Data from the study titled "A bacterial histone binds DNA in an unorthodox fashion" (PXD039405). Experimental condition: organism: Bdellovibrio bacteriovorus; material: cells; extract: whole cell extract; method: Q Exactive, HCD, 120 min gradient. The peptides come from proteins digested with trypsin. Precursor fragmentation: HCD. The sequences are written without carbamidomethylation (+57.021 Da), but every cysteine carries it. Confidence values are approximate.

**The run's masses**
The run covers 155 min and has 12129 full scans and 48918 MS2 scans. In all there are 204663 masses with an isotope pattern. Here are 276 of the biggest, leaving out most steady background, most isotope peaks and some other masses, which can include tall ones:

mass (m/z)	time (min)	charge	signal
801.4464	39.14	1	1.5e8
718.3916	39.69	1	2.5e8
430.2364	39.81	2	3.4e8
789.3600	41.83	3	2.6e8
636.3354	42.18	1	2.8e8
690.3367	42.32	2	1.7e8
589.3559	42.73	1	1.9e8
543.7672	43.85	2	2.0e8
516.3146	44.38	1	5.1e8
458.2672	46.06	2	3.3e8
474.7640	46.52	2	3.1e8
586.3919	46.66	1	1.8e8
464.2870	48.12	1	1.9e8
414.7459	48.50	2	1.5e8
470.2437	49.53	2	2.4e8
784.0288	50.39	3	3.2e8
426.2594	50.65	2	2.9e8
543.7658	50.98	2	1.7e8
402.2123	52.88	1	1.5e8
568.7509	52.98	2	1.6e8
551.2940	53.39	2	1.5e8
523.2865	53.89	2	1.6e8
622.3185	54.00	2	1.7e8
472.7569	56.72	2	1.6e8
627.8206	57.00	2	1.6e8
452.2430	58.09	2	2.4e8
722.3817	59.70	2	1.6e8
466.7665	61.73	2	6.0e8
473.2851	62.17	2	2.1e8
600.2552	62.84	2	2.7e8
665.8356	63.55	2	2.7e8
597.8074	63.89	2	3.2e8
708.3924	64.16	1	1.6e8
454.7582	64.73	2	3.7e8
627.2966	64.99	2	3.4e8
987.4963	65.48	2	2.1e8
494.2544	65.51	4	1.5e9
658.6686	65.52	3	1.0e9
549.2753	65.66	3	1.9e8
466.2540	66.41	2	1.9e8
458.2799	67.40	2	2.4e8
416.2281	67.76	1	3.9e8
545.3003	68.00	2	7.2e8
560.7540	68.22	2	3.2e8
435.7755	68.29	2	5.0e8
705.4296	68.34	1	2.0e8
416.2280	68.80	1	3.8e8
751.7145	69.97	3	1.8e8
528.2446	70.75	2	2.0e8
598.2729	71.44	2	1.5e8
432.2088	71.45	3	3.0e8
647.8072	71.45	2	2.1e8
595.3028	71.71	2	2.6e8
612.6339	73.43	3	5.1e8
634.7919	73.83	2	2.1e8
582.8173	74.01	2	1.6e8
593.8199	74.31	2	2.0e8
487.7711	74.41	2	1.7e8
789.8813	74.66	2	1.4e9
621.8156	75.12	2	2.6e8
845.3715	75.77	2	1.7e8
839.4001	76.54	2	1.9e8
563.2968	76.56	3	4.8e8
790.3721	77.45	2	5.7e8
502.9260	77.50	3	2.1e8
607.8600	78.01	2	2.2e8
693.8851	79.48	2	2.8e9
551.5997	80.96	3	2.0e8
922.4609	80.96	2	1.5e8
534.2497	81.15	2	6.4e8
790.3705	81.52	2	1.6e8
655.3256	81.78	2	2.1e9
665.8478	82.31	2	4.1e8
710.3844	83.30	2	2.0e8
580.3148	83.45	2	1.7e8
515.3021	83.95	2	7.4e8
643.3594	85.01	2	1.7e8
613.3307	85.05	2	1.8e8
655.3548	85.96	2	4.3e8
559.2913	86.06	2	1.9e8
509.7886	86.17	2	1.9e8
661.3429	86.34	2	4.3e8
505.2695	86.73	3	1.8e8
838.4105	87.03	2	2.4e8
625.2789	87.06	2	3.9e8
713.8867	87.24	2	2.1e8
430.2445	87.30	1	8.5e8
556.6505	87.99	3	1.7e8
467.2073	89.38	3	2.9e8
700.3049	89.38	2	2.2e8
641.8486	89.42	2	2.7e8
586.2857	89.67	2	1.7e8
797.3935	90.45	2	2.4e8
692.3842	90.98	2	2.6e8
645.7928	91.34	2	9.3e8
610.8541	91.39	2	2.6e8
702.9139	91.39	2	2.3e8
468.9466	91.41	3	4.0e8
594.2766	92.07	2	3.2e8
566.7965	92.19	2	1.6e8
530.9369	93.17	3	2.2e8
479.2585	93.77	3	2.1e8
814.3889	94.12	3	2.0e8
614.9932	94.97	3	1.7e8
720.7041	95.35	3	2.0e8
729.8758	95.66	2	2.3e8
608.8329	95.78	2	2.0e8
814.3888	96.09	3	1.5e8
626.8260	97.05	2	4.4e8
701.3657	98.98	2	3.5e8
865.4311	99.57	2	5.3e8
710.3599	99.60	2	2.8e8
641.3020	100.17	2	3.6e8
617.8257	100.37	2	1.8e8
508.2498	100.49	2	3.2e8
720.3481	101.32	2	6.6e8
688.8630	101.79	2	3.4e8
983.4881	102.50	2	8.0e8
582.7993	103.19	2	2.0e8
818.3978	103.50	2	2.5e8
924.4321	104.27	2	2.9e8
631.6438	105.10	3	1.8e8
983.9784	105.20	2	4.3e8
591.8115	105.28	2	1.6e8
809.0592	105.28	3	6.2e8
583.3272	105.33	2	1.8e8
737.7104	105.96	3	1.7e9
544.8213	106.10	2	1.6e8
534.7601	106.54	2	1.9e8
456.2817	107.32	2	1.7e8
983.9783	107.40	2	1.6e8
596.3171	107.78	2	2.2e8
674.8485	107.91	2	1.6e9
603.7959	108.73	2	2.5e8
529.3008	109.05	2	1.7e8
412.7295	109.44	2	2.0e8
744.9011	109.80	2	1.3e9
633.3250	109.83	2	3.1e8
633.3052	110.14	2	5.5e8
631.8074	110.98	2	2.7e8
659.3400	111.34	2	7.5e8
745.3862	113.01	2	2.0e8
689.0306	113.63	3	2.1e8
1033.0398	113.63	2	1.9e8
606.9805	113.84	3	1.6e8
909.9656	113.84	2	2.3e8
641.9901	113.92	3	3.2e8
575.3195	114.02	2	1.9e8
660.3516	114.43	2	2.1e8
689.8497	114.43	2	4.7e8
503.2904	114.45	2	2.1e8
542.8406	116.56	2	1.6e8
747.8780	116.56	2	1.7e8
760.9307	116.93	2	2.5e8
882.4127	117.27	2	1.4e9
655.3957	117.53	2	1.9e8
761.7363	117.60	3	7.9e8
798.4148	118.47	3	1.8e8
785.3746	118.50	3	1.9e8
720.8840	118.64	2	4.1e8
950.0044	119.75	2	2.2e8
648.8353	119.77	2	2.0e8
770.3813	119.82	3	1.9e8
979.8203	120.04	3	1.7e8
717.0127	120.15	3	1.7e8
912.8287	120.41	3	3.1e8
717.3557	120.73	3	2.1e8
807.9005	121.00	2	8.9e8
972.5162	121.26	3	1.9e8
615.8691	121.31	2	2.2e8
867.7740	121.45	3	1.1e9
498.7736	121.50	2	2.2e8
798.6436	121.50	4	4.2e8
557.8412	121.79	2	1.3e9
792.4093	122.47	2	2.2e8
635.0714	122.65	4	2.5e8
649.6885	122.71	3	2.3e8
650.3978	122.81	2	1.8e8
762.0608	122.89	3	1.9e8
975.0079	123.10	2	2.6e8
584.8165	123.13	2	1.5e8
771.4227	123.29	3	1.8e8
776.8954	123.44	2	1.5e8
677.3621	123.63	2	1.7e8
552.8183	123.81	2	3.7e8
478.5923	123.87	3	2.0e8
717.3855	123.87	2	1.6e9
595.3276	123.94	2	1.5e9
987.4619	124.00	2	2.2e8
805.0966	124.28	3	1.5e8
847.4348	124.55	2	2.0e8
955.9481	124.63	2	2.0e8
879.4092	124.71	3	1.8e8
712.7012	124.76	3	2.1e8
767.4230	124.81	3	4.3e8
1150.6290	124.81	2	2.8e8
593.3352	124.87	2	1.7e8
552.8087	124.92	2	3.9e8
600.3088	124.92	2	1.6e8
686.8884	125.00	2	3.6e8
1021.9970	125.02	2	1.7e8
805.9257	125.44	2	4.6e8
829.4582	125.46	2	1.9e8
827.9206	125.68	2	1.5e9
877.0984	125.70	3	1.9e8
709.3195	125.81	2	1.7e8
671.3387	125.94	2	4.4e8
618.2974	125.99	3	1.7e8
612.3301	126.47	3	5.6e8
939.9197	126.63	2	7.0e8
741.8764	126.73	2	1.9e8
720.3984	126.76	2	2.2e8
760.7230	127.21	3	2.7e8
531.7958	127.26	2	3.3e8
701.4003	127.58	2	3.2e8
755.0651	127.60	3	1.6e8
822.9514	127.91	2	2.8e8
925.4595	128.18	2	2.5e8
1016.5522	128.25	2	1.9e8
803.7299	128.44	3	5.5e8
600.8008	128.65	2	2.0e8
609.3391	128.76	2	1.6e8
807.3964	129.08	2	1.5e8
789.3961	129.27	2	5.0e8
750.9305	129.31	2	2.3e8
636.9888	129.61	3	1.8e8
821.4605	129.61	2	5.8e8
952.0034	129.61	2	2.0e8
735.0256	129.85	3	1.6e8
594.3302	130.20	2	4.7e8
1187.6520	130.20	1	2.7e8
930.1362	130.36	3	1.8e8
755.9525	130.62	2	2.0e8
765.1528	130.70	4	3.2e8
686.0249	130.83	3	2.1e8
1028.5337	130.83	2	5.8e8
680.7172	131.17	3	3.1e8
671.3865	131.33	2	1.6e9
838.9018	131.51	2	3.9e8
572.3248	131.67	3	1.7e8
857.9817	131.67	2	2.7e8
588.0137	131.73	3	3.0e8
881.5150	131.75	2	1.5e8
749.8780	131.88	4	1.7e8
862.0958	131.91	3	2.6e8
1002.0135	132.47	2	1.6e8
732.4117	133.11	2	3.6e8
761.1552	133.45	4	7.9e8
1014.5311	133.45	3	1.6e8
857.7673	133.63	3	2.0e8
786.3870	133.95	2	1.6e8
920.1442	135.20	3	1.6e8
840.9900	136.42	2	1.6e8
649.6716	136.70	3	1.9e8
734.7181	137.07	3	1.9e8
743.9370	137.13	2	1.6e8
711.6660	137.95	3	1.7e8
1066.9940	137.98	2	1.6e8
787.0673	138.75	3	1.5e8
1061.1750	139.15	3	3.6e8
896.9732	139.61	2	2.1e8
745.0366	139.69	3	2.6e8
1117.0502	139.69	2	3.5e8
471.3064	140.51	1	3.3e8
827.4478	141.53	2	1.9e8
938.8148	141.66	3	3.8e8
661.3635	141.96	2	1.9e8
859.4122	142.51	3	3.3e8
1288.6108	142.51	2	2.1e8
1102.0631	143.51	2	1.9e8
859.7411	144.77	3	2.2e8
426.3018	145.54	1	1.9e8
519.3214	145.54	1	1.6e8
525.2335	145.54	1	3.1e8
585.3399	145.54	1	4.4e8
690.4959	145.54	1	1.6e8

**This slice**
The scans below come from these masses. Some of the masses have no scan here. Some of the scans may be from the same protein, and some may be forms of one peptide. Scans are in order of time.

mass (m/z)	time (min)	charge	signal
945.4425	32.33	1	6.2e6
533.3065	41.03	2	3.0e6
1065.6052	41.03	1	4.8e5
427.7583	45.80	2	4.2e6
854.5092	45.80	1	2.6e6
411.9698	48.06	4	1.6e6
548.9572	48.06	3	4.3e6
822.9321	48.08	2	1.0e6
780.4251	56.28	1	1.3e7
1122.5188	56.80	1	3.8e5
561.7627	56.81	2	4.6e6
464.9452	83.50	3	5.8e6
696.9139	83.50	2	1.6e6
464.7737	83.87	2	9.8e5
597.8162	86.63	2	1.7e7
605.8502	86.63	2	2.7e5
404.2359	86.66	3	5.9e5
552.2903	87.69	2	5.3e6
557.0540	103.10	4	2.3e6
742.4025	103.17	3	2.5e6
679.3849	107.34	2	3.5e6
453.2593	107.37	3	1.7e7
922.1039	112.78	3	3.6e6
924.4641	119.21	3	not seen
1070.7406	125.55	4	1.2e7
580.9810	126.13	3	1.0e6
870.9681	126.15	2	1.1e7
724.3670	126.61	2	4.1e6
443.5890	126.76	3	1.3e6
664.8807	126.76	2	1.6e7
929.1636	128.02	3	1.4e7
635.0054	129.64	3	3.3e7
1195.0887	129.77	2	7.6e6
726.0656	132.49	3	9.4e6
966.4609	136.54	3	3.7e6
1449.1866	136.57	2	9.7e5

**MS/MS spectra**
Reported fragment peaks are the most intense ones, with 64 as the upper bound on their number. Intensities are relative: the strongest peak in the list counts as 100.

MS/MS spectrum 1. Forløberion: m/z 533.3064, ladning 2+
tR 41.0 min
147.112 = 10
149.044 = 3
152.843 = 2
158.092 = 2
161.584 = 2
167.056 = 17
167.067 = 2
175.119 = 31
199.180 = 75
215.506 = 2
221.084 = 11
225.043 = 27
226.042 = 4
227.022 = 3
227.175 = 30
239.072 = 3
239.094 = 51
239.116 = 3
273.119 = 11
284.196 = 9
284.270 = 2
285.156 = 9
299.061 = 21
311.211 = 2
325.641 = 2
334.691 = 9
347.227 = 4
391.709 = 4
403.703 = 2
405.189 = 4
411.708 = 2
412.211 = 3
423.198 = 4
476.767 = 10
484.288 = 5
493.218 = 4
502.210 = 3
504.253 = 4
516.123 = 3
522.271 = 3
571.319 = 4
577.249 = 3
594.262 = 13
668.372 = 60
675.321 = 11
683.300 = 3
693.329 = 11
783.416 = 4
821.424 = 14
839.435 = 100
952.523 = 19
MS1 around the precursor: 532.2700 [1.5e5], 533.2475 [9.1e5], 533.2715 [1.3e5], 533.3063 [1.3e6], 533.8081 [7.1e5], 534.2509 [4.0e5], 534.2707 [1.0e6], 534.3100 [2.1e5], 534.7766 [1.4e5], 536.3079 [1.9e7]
Best hit: ILGNPSHTVK, probability 0.99
Protein: CTP synthase (pyrG, Q6MPP0)
Interpreted peaks: 147.112 y(1); 347.227 y(3); 484.288 y(4); 571.319 y(5); 668.372 y(6); 334.691 y(6)++; 391.709 y(7)++; 839.435 y(8); 952.523 y(9); 476.767 y(9)++; 227.175 b(2); 284.196 b(3); 821.424 y(8)-H2O; 411.708 y(8)-NH3++; 199.180 a(2); 285.156 LGN internal; 423.198 PSHT internal

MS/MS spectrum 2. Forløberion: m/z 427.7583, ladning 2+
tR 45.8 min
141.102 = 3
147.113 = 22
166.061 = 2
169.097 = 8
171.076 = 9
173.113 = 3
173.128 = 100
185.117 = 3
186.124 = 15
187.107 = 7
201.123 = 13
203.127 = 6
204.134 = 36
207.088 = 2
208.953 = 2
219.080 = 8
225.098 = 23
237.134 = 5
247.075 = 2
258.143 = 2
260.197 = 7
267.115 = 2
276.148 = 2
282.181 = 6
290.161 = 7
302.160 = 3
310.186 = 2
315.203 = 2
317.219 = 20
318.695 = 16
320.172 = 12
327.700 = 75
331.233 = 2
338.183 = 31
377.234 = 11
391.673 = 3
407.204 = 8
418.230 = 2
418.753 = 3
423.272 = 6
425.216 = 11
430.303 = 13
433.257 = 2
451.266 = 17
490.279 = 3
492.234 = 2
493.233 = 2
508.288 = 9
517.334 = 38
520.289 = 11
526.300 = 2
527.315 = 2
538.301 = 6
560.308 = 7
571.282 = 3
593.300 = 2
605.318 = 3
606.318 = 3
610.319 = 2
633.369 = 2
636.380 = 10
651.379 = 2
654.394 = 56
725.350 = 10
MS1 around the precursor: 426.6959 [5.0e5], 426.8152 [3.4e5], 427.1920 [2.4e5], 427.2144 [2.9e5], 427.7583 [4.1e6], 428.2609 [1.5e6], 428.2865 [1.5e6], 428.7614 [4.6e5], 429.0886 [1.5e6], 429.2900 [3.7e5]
Best hit: TVHSLLGK, probability 0.99
Protein: CTP synthase (pyrG, Q6MPP0)
Interpreted peaks: 147.113 y(1); 204.134 y(2); 317.219 y(3); 430.303 y(4); 517.334 y(5); 654.394 y(6); 327.700 y(6)++; 377.234 y(7)++; 201.123 b(2); 338.183 b(3); 425.216 b(4); 538.301 b(5); 651.379 b(6); 186.124 y(2)-H2O; 187.107 y(2)-NH3; 636.380 y(6)-H2O; 318.695 y(6)-H2O++; 320.172 b(3)-H2O; 407.204 b(4)-H2O; 520.289 b(5)-H2O; 633.369 b(6)-H2O; 173.128 a(2); 310.186 a(3); 418.753 precursor-H2O++; 207.088 HS-H2O internal; 225.098 HS internal; 237.134 VH internal; 451.266 HSLL internal

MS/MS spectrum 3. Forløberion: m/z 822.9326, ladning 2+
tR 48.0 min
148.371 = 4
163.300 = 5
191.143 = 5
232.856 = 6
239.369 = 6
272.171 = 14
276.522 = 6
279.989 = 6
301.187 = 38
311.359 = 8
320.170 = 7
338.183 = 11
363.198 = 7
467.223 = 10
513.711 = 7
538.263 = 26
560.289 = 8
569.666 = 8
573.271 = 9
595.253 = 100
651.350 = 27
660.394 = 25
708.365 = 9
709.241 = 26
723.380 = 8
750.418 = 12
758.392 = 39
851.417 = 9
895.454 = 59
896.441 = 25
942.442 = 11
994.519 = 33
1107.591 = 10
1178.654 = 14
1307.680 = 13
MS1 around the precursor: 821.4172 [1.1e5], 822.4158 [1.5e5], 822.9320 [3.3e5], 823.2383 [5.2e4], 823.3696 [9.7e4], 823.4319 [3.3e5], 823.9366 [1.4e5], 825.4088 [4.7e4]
Best hit: SLHEALVHGGVANNAR, probability 0.90
Protein: CTP synthase (pyrG, Q6MPP0)
Interpreted peaks: 758.392 y(8); 895.454 y(9); 994.519 y(10); 1107.591 y(11); 1178.654 y(12); 1307.680 y(13); 338.183 b(3); 467.223 b(4); 538.263 b(5); 651.350 b(6); 750.418 b(7); 320.170 b(3)-H2O

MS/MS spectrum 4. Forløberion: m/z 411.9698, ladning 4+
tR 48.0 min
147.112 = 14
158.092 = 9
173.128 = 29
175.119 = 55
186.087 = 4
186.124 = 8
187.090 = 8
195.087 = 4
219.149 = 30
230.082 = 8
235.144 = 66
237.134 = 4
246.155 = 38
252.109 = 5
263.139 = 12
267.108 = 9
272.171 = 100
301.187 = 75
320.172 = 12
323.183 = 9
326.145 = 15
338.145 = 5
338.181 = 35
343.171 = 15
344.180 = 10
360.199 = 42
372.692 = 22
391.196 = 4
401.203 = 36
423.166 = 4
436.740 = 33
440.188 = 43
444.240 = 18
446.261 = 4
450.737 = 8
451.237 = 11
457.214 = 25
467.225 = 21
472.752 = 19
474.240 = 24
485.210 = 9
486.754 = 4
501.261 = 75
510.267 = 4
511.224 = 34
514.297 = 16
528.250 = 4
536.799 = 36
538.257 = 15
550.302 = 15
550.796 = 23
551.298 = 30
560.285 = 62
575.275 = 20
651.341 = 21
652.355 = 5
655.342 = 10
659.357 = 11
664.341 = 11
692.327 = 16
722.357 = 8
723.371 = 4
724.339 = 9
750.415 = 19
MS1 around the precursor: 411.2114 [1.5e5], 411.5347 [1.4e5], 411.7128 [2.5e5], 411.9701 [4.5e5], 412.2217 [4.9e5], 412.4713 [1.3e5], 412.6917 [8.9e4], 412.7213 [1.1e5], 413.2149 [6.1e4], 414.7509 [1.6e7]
Same neutral mass as scan 3, in a different charge state and at about the same time. Shared peaks include that scan's b(3), b(4), b(5), b(6) and b(7).
Best hit: SLHEALVHGGVANNAR, probability 0.99
Protein: CTP synthase (pyrG, Q6MPP0)
Interpreted peaks: 175.119 y(1); 246.155 y(2); 360.199 y(3); 474.240 y(4); 338.181 b(3); 467.225 b(4); 538.257 b(5); 651.341 b(6); 750.415 b(7); 444.240 b(8)++; 472.752 b(9)++; 501.261 b(10)++; 550.796 b(11)++; 158.092 y(1)-NH3; 343.171 y(3)-NH3; 457.214 y(4)-NH3; 528.250 y(5)-NH3; 320.172 b(3)-H2O; 173.128 a(2); 510.267 a(5); 252.109 HGG internal; 338.145 HEA internal; 551.298 b(11)++ M+1

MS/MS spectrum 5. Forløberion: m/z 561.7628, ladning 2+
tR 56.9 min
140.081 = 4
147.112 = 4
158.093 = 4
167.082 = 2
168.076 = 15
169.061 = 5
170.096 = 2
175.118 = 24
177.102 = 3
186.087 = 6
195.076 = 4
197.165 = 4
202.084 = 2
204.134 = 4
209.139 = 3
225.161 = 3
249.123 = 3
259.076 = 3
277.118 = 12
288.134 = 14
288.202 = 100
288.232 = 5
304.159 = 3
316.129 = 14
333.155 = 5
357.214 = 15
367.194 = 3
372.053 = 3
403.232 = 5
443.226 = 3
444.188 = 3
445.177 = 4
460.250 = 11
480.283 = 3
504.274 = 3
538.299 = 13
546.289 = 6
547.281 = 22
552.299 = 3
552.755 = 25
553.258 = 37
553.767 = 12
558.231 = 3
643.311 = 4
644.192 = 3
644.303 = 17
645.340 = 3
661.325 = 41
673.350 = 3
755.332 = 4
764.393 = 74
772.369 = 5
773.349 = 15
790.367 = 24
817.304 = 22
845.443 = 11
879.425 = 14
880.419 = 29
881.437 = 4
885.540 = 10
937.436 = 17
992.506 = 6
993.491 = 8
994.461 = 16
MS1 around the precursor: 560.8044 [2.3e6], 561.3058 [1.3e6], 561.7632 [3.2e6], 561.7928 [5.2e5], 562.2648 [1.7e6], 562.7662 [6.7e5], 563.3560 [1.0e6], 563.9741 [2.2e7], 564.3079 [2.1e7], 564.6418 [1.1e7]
Best hit: QGFENSGDLR, probability 0.99
Protein: RNA methyltransferase, TrmH family, group (Bd2995, Q6MIZ9)
Interpreted peaks: 175.118 y(1); 288.202 y(2); 403.232 y(3); 460.250 y(4); 547.281 y(5); 661.325 y(6); 790.367 y(7); 937.436 y(8); 994.461 y(9); 186.087 b(2); 333.155 b(3); 443.226 y(4)-NH3; 643.311 y(6)-H2O; 644.303 y(6)-NH3; 168.076 b(2)-H2O; 169.061 b(2)-NH3; 316.129 b(3)-NH3; 444.188 b(4)-H2O; 558.231 b(5)-H2O; 817.304 b(8)-H2O; 158.093 a(2); 552.755 precursor-H2O++; 202.084 NS internal; 249.123 FE-CO internal; 277.118 FE internal
Apparently also in the isolation window: KIDPEYLSR (2+, m/z 560.80): 357.214 b(3); 538.299 y(4); 764.393 y(6); 879.425 y(7); 992.506 y(8)

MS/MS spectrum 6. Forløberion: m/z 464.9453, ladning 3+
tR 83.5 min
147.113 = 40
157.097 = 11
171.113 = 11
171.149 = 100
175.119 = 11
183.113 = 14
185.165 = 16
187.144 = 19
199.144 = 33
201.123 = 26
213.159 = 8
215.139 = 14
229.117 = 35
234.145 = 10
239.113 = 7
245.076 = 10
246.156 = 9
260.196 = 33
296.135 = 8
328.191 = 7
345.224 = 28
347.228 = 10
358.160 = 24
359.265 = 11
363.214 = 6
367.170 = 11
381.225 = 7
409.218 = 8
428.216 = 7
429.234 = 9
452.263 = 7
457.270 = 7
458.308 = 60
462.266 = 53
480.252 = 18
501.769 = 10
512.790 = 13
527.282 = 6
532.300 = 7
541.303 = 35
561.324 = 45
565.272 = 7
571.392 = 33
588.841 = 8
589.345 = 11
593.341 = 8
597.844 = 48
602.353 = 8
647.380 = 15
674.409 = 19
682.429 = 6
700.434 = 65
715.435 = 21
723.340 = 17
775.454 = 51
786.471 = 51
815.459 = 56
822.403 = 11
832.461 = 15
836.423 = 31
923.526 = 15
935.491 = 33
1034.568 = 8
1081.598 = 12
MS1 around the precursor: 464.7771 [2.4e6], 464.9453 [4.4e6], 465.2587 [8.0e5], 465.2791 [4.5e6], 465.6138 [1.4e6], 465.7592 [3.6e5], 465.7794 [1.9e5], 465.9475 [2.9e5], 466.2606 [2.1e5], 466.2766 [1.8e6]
Best hit: VVIGTHAINEVLK, probability 0.99
Protein: RNA methyltransferase, TrmH family, group (Bd2995, Q6MIZ9)
Interpreted peaks: 147.113 y(1); 260.196 y(2); 359.265 y(3); 602.353 y(5); 715.435 y(6); 786.471 y(7); 923.526 y(8); 462.266 y(8)++; 512.790 y(9)++; 1081.598 y(10); 541.303 y(10)++; 597.844 y(11)++; 647.380 y(12)++; 199.144 b(2); 1034.568 b(10); 532.300 y(10)-H2O++; 588.841 y(11)-H2O++; 589.345 b(6)-H2O; 171.149 a(2); 296.135 GTH internal; 367.170 GTHA internal; 409.218 IGTH internal; 428.216 AINE internal
Apparently also in the isolation window: LDELIVAR (2+, m/z 464.77): 175.119 y(1); 229.117 b(2); 246.156 y(2); 345.224 y(3); 358.160 b(3); 458.308 y(4); 571.392 y(5); 700.434 y(6); 815.459 y(7)

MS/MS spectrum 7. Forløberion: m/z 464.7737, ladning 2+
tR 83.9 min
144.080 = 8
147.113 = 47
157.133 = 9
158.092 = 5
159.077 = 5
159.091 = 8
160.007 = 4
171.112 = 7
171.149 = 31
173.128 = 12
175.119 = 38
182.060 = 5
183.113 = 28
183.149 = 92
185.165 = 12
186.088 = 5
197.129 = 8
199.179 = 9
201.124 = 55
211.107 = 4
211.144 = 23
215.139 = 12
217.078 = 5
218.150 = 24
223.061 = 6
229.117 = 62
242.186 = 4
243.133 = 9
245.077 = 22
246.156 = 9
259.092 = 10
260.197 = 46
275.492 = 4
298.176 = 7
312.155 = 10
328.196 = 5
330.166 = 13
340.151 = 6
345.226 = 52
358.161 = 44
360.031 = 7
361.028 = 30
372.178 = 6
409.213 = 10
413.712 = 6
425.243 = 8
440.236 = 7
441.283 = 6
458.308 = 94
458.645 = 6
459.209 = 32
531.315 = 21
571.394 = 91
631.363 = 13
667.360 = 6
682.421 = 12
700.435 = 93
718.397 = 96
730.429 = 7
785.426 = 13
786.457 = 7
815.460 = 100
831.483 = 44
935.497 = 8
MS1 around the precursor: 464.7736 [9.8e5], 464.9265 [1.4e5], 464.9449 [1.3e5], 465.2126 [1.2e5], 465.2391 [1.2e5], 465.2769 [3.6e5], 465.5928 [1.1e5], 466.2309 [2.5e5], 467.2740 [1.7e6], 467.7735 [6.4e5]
Best hit: LDELIVAR, probability 0.90
Protein: CTP synthase (pyrG, Q6MPP0)
Interpreted peaks: 175.119 y(1); 246.156 y(2); 345.226 y(3); 458.308 y(4); 571.394 y(5); 700.435 y(6); 815.460 y(7); 229.117 b(2); 358.161 b(3); 158.092 y(1)-NH3; 328.196 y(3)-NH3; 441.283 y(4)-NH3; 682.421 y(6)-H2O; 211.107 b(2)-H2O; 340.151 b(3)-H2O; 201.124 a(2); 330.166 a(3); 171.112 VA internal; 215.139 EL-CO internal; 243.133 EL internal; 245.077 DE internal

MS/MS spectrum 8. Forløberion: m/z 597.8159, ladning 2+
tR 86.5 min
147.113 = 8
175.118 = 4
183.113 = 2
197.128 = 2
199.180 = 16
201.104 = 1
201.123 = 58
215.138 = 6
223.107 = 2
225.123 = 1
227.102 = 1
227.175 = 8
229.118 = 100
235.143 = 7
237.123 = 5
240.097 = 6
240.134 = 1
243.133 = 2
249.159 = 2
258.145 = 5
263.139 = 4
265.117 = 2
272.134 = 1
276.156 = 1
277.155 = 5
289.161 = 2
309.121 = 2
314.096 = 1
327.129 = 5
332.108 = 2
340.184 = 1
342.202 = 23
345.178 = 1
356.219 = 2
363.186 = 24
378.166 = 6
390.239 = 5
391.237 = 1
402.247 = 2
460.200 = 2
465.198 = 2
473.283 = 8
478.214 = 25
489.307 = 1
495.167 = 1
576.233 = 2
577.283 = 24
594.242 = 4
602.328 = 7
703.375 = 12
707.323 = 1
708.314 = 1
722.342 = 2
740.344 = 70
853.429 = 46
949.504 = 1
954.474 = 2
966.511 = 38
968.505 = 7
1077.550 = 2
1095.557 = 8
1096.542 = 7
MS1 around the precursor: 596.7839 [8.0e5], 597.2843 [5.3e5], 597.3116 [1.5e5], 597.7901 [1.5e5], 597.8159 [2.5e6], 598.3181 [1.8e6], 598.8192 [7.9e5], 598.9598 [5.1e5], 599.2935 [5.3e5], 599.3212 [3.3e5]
Best hit: VEIIYVDSEK, probability 0.99
Protein: CTP synthase (pyrG, Q6MPP0)
Interpreted peaks: 147.113 y(1); 276.156 y(2); 363.186 y(3); 478.214 y(4); 577.283 y(5); 740.344 y(6); 853.429 y(7); 966.511 y(8); 1095.557 y(9); 229.118 b(2); 342.202 b(3); 258.145 y(2)-H2O; 345.178 y(3)-H2O; 460.200 y(4)-H2O; 1077.550 y(9)-H2O; 201.123 a(2); 199.180 II-CO internal; 215.138 EI-CO internal; 225.123 EI-H2O internal; 227.175 II internal; 235.143 YV-CO internal; 243.133 EI internal; 249.159 IY-CO internal; 263.139 YV internal; 277.155 IY internal; 314.096 DSE-H2O internal; 332.108 DSE internal; 356.219 EII internal; 378.166 YVD internal; 390.239 IIY internal; 465.198 YVDS internal; 489.307 IIYV internal

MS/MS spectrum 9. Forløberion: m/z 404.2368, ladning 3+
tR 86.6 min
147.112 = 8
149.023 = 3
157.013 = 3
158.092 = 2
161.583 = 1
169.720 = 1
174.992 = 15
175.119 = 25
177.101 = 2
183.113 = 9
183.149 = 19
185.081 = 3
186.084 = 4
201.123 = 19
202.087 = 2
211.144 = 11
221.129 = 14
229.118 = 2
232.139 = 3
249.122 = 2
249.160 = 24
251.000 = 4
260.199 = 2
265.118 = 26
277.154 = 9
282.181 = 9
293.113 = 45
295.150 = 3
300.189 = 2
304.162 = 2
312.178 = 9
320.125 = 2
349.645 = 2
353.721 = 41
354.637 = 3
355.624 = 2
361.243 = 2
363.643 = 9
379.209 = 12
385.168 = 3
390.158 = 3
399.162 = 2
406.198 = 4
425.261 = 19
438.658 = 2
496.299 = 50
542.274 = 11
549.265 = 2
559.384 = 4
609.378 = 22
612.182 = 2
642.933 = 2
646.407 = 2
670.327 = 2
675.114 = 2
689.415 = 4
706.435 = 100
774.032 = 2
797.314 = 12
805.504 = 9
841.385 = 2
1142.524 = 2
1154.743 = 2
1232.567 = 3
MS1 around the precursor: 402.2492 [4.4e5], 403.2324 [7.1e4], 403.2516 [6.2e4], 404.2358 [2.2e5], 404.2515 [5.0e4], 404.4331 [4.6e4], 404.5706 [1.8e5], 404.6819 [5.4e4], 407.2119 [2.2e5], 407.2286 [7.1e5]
Best hit: IYEVPLALHR, probability 0.99
Protein: CTP synthase (pyrG, Q6MPP0)
Interpreted peaks: 175.119 y(1); 312.178 y(2); 425.261 y(3); 496.299 y(4); 609.378 y(5); 706.435 y(6); 353.721 y(6)++; 805.504 y(7); 277.154 b(2); 406.198 b(3); 158.092 y(1)-NH3; 295.150 y(2)-NH3; 689.415 y(6)-NH3; 249.160 a(2); 183.149 PL-CO internal; 201.123 EV-CO internal; 211.144 PL internal; 229.118 EV internal; 265.118 YE-CO internal; 282.181 PLA internal; 293.113 YE internal

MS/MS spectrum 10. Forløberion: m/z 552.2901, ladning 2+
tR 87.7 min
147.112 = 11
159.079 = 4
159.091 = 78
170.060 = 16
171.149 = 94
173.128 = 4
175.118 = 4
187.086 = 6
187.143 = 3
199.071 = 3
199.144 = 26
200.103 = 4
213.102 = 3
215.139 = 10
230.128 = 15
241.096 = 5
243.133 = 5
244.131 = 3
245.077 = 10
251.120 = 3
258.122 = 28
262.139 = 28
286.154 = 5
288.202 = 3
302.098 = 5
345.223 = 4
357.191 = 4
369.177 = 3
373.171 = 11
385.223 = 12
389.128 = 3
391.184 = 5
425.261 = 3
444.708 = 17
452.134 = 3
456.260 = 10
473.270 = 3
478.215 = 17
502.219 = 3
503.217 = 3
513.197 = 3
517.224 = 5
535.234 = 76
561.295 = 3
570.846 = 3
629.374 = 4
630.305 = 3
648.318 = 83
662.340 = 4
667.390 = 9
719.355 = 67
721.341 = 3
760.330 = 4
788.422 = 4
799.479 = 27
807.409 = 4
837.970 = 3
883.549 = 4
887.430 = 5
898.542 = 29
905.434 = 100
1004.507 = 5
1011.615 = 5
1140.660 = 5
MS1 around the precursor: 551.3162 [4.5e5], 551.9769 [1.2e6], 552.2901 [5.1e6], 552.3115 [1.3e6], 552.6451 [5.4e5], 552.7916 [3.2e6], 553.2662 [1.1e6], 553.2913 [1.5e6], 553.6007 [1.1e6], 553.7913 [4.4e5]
Best hit: VVWAIGSEDK, probability 0.99
Protein: RNA methyltransferase, TrmH family, group (Bd2995, Q6MIZ9)
Interpreted peaks: 147.112 y(1); 262.139 y(2); 391.184 y(3); 478.215 y(4); 535.234 y(5); 648.318 y(6); 719.355 y(7); 905.434 y(8); 1004.507 y(9); 199.144 b(2); 385.223 b(3); 456.260 b(4); 244.131 y(2)-H2O; 373.171 y(3)-H2O; 517.224 y(5)-H2O; 630.305 y(6)-H2O; 887.430 y(8)-H2O; 444.708 y(8)-NH3++; 171.149 a(2); 230.128 WA-CO internal; 245.077 ED internal; 258.122 WA internal; 286.154 VW internal; 357.191 VWA internal; 389.128 GSED internal; 159.091 immonium W
Apparently also in the isolation window: VGDEIEIVGIRPTQK (3+, m/z 551.98): 473.270 y(4); 629.374 y(5); 799.479 y(7); 898.542 y(8)

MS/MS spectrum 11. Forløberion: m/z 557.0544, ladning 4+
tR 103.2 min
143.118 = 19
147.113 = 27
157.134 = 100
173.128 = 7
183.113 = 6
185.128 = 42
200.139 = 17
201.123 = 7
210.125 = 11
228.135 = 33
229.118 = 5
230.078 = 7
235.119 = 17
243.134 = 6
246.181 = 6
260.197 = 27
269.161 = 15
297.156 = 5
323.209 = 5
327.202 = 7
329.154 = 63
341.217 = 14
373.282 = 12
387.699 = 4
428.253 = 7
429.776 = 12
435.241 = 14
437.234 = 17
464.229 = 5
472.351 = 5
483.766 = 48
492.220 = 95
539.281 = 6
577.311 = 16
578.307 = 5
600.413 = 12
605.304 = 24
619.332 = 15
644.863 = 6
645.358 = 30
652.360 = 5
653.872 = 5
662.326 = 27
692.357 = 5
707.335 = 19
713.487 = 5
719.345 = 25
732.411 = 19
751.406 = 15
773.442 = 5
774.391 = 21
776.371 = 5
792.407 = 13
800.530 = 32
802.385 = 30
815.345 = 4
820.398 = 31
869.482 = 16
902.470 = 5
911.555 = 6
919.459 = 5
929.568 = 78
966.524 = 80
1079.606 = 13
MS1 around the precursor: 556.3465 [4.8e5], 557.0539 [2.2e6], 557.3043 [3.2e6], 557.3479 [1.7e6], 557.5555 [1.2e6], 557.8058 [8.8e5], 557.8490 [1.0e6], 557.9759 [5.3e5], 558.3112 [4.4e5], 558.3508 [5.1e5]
Best hit: RGDYLGGTVQVIPHITEEIK, probability 0.99
Protein: CTP synthase (pyrG, Q6MPP0)
Interpreted peaks: 147.113 y(1); 260.197 y(2); 619.332 y(5); 732.411 y(6); 869.482 y(7); 435.241 y(7)++; 966.524 y(8); 483.766 y(8)++; 1079.606 y(9); 653.872 y(11)++; 329.154 b(3); 492.220 b(4); 605.304 b(5); 662.326 b(6); 719.345 b(7); 820.398 b(8); 919.459 b(9); 644.863 y(11)-H2O++; 645.358 y(11)-NH3++; 773.442 y(14)-H2O++; 802.385 b(8)-H2O; 577.311 a(5); 173.128 TV-CO internal; 183.113 TV-H2O internal; 200.139 VQ-CO internal; 201.123 TV internal; 228.135 VQ internal; 235.119 PH internal; 243.134 EI internal; 327.202 VQV internal; 341.217 QVI internal; 428.253 TVQV internal; 707.335 PHITEE internal

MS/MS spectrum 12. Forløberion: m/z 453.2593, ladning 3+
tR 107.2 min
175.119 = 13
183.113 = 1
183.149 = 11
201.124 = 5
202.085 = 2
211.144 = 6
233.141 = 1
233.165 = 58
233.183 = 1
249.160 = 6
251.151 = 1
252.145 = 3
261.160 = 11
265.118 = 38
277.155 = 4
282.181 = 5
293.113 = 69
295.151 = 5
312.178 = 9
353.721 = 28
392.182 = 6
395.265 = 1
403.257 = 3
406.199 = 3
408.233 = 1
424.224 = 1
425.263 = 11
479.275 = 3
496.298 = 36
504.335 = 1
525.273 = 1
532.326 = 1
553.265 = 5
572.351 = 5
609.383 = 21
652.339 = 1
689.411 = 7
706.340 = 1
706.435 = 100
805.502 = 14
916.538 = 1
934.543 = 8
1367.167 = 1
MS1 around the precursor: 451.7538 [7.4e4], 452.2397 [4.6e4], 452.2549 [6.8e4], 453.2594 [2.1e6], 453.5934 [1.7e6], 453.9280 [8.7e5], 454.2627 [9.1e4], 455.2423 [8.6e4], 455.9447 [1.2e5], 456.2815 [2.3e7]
Compared with scan 9, the neutral mass is about 147.07 Da heavier. The peaks in common include that scan's y(1), y(2), y(3), y(4), y(5), y(6), y(6)++ and y(7). Shifted by that mass: that scan's b(2) to 424.224 (b(3) here), b(3) to 553.265 (b(4) here).
Best hit: FIYEVPLALHR, probability 0.99
Protein: CTP synthase (pyrG, Q6MPP0)
Interpreted peaks: 175.119 y(1); 312.178 y(2); 425.263 y(3); 496.298 y(4); 609.383 y(5); 706.435 y(6); 353.721 y(6)++; 805.502 y(7); 403.257 y(7)++; 934.543 y(8); 261.160 b(2); 424.224 b(3); 553.265 b(4); 652.339 b(5); 295.151 y(2)-NH3; 408.233 y(3)-NH3; 479.275 y(4)-NH3; 689.411 y(6)-NH3; 916.538 y(8)-H2O; 233.165 a(2); 525.273 a(4); 183.149 PL-CO internal; 211.144 PL internal; 249.160 IY-CO internal; 251.151 LH internal; 265.118 YE-CO internal; 277.155 IY internal; 282.181 PLA internal; 293.113 YE internal; 392.182 YEV internal; 395.265 PLAL internal; 406.199 IYE internal; 532.326 PLALH internal

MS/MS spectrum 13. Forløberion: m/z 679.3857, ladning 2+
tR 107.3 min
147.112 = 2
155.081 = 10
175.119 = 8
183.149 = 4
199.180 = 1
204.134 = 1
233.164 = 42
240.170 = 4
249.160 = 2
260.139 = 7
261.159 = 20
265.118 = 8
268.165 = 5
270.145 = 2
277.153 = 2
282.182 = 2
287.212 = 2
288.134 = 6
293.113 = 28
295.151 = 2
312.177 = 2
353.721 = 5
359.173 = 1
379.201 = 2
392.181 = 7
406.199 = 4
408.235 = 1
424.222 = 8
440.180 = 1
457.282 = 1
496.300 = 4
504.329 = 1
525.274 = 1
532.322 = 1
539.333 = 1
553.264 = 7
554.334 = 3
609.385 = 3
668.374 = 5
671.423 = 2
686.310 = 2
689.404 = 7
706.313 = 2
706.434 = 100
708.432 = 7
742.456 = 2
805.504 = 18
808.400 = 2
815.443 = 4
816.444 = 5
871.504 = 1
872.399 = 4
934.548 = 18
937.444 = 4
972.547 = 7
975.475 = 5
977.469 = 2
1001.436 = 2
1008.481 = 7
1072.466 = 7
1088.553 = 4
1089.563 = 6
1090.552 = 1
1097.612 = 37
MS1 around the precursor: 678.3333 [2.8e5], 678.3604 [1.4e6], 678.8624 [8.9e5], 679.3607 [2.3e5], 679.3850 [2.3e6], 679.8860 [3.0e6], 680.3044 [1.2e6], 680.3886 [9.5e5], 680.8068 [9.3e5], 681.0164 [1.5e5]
The same neutral mass as scan 12, at another charge and at about the same time. Recurring here: scan 12's y(1), y(2), y(4), y(5), y(6), y(6)++, y(7) and y(8).
Best hit: FIYEVPLALHR, probability 0.99
Protein: CTP synthase (pyrG, Q6MPP0)
Interpreted peaks: 175.119 y(1); 312.177 y(2); 496.300 y(4); 609.385 y(5); 706.434 y(6); 353.721 y(6)++; 805.504 y(7); 934.548 y(8); 1097.612 y(9); 261.159 b(2); 424.222 b(3); 553.264 b(4); 295.151 y(2)-NH3; 408.235 y(3)-NH3; 689.404 y(6)-NH3; 233.164 a(2); 525.274 a(4); 249.160 IY-CO internal; 265.118 YE-CO internal; 277.153 IY internal; 282.182 PLA internal; 293.113 YE internal; 392.181 YEV internal; 406.199 IYE internal; 532.322 PLALH internal
Apparently also in the isolation window: SSLVTEAVGAGLVR (2+, m/z 679.89): 671.423 y(7); 742.456 y(8); 871.504 y(9); 972.547 y(10)

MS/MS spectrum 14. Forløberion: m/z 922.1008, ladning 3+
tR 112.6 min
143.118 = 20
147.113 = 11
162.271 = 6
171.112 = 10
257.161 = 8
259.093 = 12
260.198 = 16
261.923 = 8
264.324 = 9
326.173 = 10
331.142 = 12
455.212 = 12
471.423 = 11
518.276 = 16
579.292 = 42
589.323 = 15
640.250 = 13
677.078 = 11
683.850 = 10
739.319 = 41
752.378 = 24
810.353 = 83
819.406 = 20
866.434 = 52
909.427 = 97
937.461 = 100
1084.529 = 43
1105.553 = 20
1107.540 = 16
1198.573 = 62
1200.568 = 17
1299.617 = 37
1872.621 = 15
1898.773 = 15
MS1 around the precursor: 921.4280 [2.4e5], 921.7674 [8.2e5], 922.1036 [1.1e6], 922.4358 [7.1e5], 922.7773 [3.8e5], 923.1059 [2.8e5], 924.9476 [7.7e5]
Best hit: VACGGVEHVPVEETTNFANYAEELK with an M+1 precursor, probability 0.99
Protein: RNA methyltransferase, TrmH family, group (Bd2995, Q6MIZ9)
Interpreted peaks: 147.113 y(1); 260.198 y(2); 518.276 y(4); 589.323 y(5); 752.378 y(6); 866.434 y(7); 937.461 y(8); 1084.529 y(9); 1198.573 y(10); 1299.617 y(11); 171.112 b(2); 331.142 b(3); 810.353 b(8); 909.427 b(9); 455.212 b(9)++; 1105.553 b(11); 143.118 a(2); 259.093 EE internal; 326.173 PVE internal

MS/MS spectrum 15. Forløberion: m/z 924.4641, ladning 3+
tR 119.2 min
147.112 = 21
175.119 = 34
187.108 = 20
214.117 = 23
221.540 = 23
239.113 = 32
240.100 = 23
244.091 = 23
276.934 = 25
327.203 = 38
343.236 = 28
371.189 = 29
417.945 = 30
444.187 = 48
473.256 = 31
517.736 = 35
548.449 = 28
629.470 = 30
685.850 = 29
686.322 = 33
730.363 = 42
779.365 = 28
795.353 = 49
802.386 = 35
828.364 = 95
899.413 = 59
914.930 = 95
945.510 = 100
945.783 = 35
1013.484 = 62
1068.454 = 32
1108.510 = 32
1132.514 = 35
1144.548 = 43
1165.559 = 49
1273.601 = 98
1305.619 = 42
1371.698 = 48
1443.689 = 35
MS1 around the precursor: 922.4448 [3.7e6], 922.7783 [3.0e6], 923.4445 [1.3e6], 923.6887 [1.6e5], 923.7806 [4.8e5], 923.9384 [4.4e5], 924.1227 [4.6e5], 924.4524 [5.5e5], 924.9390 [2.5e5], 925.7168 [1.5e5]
Best hit: not identified

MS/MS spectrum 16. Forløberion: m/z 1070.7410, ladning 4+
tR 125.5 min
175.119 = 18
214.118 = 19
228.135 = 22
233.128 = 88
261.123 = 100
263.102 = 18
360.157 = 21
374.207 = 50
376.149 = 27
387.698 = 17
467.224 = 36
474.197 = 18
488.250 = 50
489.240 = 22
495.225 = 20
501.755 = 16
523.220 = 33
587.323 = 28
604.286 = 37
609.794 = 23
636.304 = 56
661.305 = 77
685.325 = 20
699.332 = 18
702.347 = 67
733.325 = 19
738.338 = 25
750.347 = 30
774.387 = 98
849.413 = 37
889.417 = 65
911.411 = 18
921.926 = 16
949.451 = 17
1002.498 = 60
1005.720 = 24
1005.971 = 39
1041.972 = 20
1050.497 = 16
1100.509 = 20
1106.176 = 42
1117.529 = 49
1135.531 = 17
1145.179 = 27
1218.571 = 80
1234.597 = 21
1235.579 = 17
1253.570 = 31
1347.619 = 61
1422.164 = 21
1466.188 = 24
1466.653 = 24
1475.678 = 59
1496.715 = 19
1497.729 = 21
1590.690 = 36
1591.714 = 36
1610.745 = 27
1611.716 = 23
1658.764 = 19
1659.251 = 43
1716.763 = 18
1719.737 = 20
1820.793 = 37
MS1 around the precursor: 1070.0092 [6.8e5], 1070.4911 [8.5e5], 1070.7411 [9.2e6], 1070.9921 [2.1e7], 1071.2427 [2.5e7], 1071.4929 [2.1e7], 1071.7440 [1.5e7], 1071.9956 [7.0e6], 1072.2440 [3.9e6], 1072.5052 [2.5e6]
Best hit: FDPYLNVDPGTMSPLQHGEVYVTEDGAETDLDLGHYER, probability 0.99
Protein: CTP synthase (pyrG, Q6MPP0)
Interpreted peaks: 175.119 y(1); 467.224 y(3); 604.286 y(4); 661.305 y(5); 774.387 y(6); 387.698 y(6)++; 889.417 y(7); 1002.498 y(8); 501.755 y(8)++; 1117.529 y(9); 1218.571 y(10); 609.794 y(10)++; 1347.619 y(11); 1475.678 y(13); 738.338 y(13)++; 1590.690 y(14); 1719.737 y(15); 1820.793 y(16); 1041.972 y(18)++; 1422.164 y(25)++; 1658.764 y(30)++; 1106.176 y(30)+++; 263.102 b(2); 360.157 b(3); 523.220 b(4); 636.304 b(5); 750.347 b(6); 849.413 b(7); 733.325 b(6)-NH3; 1100.509 b(10)-H2O; 495.225 a(4); 214.118 NV internal; 228.135 LN internal; 233.128 PY-CO internal; 261.123 PY internal; 374.207 PYL internal; 376.149 DPY internal; 488.250 PYLN internal; 587.323 PYLNV internal; 702.347 PYLNVD internal

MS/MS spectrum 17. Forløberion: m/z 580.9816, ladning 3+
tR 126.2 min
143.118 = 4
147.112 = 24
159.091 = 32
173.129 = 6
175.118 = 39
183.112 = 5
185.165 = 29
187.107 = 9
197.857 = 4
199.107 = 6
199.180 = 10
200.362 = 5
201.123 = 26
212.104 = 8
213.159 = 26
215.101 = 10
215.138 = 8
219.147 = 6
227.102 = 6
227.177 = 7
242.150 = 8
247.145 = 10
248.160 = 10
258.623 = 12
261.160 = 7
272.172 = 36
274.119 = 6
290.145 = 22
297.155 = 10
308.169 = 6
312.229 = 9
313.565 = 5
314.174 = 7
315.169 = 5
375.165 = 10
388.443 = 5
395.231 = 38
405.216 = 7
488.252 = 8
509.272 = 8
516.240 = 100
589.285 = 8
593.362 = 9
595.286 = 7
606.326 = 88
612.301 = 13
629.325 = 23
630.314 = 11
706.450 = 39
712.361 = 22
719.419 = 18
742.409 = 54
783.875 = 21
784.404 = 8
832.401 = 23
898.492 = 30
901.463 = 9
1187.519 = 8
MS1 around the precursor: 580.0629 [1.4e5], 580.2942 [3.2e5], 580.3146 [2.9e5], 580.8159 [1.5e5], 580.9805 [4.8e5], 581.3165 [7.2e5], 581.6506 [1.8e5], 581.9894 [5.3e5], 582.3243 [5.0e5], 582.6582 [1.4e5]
Best hit: TSWLVGAQGVLIPEDR, probability 0.99
Protein: RNA methyltransferase, TrmH family, group (Bd2995, Q6MIZ9)
Interpreted peaks: 175.118 y(1); 290.145 y(2); 516.240 y(4); 258.623 y(4)++; 629.325 y(5); 315.169 y(5)++; 742.409 y(6); 898.492 y(8); 375.165 b(3); 488.252 b(4); 612.301 y(5)-NH3; 159.091 immonium W

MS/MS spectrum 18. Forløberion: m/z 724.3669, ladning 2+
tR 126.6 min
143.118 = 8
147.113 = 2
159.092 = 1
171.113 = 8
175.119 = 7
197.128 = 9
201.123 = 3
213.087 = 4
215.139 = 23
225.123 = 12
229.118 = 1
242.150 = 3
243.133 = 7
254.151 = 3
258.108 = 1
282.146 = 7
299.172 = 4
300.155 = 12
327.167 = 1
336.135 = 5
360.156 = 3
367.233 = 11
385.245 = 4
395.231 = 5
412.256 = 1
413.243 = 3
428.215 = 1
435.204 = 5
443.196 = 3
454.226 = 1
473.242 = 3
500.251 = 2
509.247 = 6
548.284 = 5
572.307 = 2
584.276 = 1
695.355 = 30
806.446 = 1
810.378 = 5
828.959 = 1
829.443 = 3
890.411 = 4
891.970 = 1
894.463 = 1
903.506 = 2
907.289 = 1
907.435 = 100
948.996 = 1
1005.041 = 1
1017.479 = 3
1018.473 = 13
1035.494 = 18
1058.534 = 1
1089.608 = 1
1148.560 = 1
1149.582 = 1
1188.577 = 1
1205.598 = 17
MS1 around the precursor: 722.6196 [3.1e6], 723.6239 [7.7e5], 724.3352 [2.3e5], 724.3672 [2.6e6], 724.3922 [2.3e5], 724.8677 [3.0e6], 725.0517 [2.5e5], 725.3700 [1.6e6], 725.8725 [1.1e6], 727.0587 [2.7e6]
Best hit: unidentified

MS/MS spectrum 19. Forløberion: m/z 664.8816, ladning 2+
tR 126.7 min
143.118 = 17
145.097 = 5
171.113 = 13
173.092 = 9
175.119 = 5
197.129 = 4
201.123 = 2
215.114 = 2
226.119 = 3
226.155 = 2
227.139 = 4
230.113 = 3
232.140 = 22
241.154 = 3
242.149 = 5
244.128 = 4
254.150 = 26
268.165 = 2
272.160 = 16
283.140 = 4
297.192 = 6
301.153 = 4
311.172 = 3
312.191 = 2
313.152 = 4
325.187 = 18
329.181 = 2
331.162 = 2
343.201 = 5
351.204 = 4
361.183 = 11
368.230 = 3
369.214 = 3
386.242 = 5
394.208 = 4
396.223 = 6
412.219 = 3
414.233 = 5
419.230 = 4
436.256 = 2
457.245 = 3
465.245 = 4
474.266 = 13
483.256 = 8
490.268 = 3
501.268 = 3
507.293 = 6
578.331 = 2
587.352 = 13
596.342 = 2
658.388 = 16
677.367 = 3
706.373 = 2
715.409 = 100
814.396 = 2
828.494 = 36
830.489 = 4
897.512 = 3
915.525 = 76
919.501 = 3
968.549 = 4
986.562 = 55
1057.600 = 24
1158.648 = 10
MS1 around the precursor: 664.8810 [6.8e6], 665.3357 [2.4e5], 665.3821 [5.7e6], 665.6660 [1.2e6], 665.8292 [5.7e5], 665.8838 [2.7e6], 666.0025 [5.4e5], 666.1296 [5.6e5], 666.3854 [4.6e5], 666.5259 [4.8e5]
Best hit: GLTAASLGALLEGR, probability 0.99
Protein: CTP synthase (pyrG, Q6MPP0)
Interpreted peaks: 175.119 y(1); 232.140 y(2); 361.183 y(3); 474.266 y(4); 587.352 y(5); 658.388 y(6); 715.409 y(7); 828.494 y(8); 915.525 y(9); 986.562 y(10); 1057.600 y(11); 1158.648 y(12); 171.113 b(2); 272.160 b(3); 343.201 b(4); 414.233 b(5); 501.268 b(6); 215.114 y(2)-NH3; 457.245 y(4)-NH3; 897.512 y(9)-H2O; 968.549 y(10)-H2O; 254.150 b(3)-H2O; 325.187 b(4)-H2O; 396.223 b(5)-H2O; 483.256 b(6)-H2O; 596.342 b(7)-H2O; 143.118 a(2); 386.242 a(5); 145.097 TA-CO internal; 173.092 TA internal; 201.123 SL internal; 226.119 TAA-H2O internal; 230.113 AAS internal; 242.149 LGA internal; 244.128 TAA internal; 329.181 ASLG internal; 331.162 TAAS internal

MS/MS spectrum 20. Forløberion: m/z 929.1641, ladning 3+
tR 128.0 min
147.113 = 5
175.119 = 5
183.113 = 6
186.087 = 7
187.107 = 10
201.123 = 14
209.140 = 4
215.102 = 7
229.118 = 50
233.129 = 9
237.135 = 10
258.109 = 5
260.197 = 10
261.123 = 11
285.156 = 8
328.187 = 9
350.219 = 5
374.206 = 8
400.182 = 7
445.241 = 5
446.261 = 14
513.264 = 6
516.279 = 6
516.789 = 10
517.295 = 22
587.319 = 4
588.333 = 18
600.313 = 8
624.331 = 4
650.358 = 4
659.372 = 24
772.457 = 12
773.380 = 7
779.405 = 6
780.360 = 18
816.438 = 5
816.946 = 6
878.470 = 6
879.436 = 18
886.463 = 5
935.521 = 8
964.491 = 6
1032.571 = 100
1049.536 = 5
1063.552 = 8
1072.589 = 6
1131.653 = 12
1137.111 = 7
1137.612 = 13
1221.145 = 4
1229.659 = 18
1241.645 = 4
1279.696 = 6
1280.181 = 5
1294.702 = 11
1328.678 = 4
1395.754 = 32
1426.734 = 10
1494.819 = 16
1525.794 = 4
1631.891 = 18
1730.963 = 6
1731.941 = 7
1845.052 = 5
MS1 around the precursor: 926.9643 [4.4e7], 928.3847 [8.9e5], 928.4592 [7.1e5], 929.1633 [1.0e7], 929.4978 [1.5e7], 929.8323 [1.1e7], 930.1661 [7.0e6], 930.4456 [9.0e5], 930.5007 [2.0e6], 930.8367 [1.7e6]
Best hit: IDVGQENSVLVHVTYVPYIAAAGELK, probability 0.70; alternatively LDVGQENSVLVHVTYVPYIAAAGELK, probability 0.25
Protein: CTP synthase (pyrG, Q6MPP0)
Interpreted peaks (first sequence): 147.113 y(1); 260.197 y(2); 446.261 y(4); 517.295 y(5); 588.333 y(6); 659.372 y(7); 772.457 y(8); 935.521 y(9); 1032.571 y(10); 516.789 y(10)++; 1131.653 y(11); 1294.702 y(12); 1395.754 y(13); 1494.819 y(14); 1631.891 y(15); 816.438 y(15)++; 1730.963 y(16); 1072.589 y(20)++; 1137.111 y(21)++; 1229.659 y(23)++; 229.118 b(2); 328.187 b(3); 513.264 b(5); 1221.145 y(23)-NH3++; 201.123 a(2); 186.087 GQ internal; 187.107 SV internal; 209.140 VH-CO internal; 215.102 DV internal; 233.129 PY-CO internal; 237.135 VH internal; 258.109 QE internal; 261.123 PY internal; 285.156 VGQ internal; 350.219 LVH internal; 374.206 PYI internal; 400.182 DVGQ internal; 445.241 PYIA internal; 516.279 PYIAA internal; 587.319 PYIAAA internal; 816.946 y(15)++ M+1; 1137.612 y(21)++ M+1

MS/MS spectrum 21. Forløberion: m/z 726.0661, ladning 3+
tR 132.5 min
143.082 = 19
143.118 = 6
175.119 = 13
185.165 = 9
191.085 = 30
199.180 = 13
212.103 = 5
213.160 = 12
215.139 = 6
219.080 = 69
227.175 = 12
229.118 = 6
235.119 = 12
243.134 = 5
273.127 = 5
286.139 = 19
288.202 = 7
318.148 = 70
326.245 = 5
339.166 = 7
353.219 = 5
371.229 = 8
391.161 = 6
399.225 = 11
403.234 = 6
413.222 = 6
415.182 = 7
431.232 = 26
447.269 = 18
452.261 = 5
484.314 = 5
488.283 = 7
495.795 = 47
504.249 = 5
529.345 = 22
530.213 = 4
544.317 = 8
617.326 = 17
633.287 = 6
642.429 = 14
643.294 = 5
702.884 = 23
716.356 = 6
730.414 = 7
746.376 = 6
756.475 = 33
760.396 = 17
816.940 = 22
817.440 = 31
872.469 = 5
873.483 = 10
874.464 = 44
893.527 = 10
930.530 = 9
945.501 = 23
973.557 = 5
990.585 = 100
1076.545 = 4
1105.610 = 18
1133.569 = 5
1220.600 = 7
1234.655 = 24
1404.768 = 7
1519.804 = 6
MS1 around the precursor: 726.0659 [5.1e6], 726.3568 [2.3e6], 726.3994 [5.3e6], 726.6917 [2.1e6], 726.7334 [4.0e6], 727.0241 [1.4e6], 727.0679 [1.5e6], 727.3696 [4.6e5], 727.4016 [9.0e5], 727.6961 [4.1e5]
Best hit: SMVLILDGIEDPHNLGAILR, probability 0.99
Protein: RNA methyltransferase, TrmH family, group (Bd2995, Q6MIZ9)
Interpreted peaks: 175.119 y(1); 288.202 y(2); 529.345 y(5); 642.429 y(6); 756.475 y(7); 893.527 y(8); 447.269 y(8)++; 990.585 y(9); 495.795 y(9)++; 1105.610 y(10); 1234.655 y(11); 1404.768 y(13); 702.884 y(13)++; 760.396 y(14)++; 816.940 y(15)++; 873.483 y(16)++; 219.080 b(2); 318.148 b(3); 431.232 b(4); 544.317 b(5); 973.557 y(9)-NH3; 413.222 b(4)-H2O; 191.085 a(2); 403.234 a(4); 185.165 VL-CO internal; 199.180 LI-CO internal; 213.160 VL internal; 215.139 IE-CO internal; 227.175 LI internal; 229.118 LD internal; 235.119 PH internal; 243.134 IE internal; 286.139 LDG internal; 326.245 VLI internal; 399.225 ILDG internal; 415.182 DGIE internal; 817.440 y(15)++ M+1

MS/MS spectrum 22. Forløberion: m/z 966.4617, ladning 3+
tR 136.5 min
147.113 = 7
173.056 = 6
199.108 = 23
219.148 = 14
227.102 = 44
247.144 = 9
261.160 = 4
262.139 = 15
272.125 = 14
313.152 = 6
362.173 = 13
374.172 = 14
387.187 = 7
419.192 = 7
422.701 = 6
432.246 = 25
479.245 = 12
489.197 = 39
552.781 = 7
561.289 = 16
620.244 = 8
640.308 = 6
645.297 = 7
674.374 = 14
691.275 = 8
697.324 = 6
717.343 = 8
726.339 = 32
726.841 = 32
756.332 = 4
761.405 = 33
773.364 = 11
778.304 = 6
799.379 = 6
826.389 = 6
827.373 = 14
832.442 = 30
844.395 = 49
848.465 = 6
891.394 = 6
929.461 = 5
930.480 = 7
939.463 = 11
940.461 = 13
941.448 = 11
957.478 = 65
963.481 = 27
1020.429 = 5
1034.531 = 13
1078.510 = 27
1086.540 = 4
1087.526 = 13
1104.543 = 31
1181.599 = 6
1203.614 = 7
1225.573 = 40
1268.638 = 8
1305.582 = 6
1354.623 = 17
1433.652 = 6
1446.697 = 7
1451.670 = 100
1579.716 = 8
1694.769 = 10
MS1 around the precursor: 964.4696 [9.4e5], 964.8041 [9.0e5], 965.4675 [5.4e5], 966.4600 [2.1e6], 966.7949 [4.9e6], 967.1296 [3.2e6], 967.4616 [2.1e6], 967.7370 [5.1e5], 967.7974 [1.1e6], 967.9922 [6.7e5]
Best hit: FGPSQQGAAIFVDGAPEFDMASLEGLDK, probability 0.99
Protein: RNA methyltransferase, TrmH family, group (Bd2995, Q6MIZ9)
Interpreted peaks: 147.113 y(1); 262.139 y(2); 432.246 y(4); 561.289 y(5); 674.374 y(6); 761.405 y(7); 832.442 y(8); 963.481 y(9); 1078.510 y(10); 1225.573 y(11); 1354.623 y(12); 1451.670 y(13); 726.339 y(13)++; 1579.716 y(15); 1694.769 y(16); 645.297 b(6); 773.364 b(8); 844.395 b(9); 957.478 b(10); 1104.543 b(11); 1203.614 b(12); 1446.697 b(15); 1433.652 y(13)-H2O; 717.343 y(13)-H2O++; 756.332 b(8)-NH3; 826.389 b(9)-H2O; 827.373 b(9)-NH3; 939.463 b(10)-H2O; 940.461 b(10)-NH3; 1086.540 b(11)-H2O; 1087.526 b(11)-NH3; 173.056 DG internal; 199.108 PE-CO internal; 219.148 FV-CO internal; 227.102 PE internal; 247.144 FV internal; 261.160 IF internal; 272.125 VDG internal; 313.152 PSQ internal; 362.173 FVD internal; 374.172 PEF internal; 387.187 SLEG internal; 419.192 FVDG internal; 489.197 PEFD internal; 691.275 PEFDMA internal; 726.841 y(13)++ M+1

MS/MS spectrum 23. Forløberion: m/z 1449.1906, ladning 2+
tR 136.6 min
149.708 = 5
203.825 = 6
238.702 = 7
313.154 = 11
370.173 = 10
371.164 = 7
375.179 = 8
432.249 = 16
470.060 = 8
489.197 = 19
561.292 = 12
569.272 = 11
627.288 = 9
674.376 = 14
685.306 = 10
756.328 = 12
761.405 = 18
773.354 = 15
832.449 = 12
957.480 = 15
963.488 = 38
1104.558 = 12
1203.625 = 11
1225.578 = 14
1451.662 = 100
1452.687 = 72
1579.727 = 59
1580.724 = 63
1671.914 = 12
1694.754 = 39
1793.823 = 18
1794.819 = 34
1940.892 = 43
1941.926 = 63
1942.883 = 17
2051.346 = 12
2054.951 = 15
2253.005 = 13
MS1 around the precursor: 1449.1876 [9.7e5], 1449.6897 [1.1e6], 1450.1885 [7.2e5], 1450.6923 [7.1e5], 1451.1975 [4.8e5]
The same neutral mass as scan 22, at another charge and at about the same time. Recurring here: that scan's y(6), y(7), y(8), y(9), y(11), y(13), y(15) and y(16).
Best hit: FGPSQQGAAIFVDGAPEFDMASLEGLDK, probability 0.90
Protein: RNA methyltransferase, TrmH family, group (Bd2995, Q6MIZ9)
Interpreted peaks: 432.249 y(4); 561.292 y(5); 674.376 y(6); 761.405 y(7); 832.449 y(8); 963.488 y(9); 1225.578 y(11); 1451.662 y(13); 1579.727 y(15); 1694.754 y(16); 1793.823 y(17); 1940.892 y(18); 773.354 b(8); 957.480 b(10); 1104.558 b(11); 1203.625 b(12); 627.288 b(6)-H2O; 685.306 b(7)-NH3; 756.328 b(8)-NH3; 370.173 GPSQ internal; 489.197 PEFD internal; 569.272 PSQQGA internal; 1580.724 y(15) M+1; 1794.819 y(17) M+1

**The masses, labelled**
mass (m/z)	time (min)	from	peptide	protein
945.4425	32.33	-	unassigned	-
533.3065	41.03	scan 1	ILGNPSHTVK	pyrG
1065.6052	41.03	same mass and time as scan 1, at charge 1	ILGNPSHTVK	pyrG
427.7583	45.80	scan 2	TVHSLLGK	pyrG
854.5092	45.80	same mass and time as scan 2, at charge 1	TVHSLLGK	pyrG
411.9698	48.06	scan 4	SLHEALVHGGVANNAR	pyrG
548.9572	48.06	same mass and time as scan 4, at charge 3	SLHEALVHGGVANNAR	pyrG
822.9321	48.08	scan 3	SLHEALVHGGVANNAR	pyrG
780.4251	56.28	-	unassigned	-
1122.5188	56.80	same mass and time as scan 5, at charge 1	QGFENSGDLR	RNA methyltransferase, TrmH family, group (Q6MIZ9)
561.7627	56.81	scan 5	QGFENSGDLR	RNA methyltransferase, TrmH family, group (Q6MIZ9)
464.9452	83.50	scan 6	VVIGTHAINEVLK	RNA methyltransferase, TrmH family, group (Q6MIZ9)
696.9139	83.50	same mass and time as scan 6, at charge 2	VVIGTHAINEVLK	RNA methyltransferase, TrmH family, group (Q6MIZ9)
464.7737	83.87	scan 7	LDELIVAR	pyrG
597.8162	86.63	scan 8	VEIIYVDSEK	pyrG
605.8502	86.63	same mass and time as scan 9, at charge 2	IYEVPLALHR	pyrG
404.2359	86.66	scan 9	IYEVPLALHR	pyrG
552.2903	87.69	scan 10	VVWAIGSEDK	RNA methyltransferase, TrmH family, group (Q6MIZ9)
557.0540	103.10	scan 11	RGDYLGGTVQVIPHITEEIK	pyrG
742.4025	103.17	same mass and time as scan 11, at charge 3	RGDYLGGTVQVIPHITEEIK	pyrG
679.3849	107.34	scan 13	FIYEVPLALHR	pyrG
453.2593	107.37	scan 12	FIYEVPLALHR	pyrG
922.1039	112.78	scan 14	VACGGVEHVPVEETTNFANYAEELK with an M+1 precursor	RNA methyltransferase, TrmH family, group (Q6MIZ9)
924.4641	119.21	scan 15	unassigned	-
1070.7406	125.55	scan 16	FDPYLNVDPGTMSPLQHGEVYVTEDGAETDLDLGHYER	pyrG
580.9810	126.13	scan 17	TSWLVGAQGVLIPEDR	RNA methyltransferase, TrmH family, group (Q6MIZ9)
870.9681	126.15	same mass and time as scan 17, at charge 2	TSWLVGAQGVLIPEDR	RNA methyltransferase, TrmH family, group (Q6MIZ9)
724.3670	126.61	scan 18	unassigned	-
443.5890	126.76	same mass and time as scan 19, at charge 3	GLTAASLGALLEGR	pyrG
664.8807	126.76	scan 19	GLTAASLGALLEGR	pyrG
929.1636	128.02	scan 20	IDVGQENSVLVHVTYVPYIAAAGELK (I or L uncertain)	pyrG
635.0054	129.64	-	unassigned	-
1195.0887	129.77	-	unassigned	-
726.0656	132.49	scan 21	SMVLILDGIEDPHNLGAILR	RNA methyltransferase, TrmH family, group (Q6MIZ9)
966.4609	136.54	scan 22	FGPSQQGAAIFVDGAPEFDMASLEGLDK	RNA methyltransferase, TrmH family, group (Q6MIZ9)
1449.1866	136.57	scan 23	FGPSQQGAAIFVDGAPEFDMASLEGLDK	RNA methyltransferase, TrmH family, group (Q6MIZ9)

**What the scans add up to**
- Scans 1, 2, 3, 4, 7, 8, 9, 11, 12, 13, 16, 19 and 20: 11 peptides of CTP synthase (pyrG, Q6MPP0). These scans cover residues 19-32, 41-78, 105-124, 162-187, 243-253, 256-263, 282-291, 307-332 and 337-344 of its 534 residues.
- Scans 5, 6, 10, 14, 17, 21, 22 and 23: 7 peptides of RNA methyltransferase, TrmH family, group (Bd2995, Q6MIZ9). These scans cover residues 55-67, 80-89, 113-176, 187-211 and 237-246 of its 297 residues.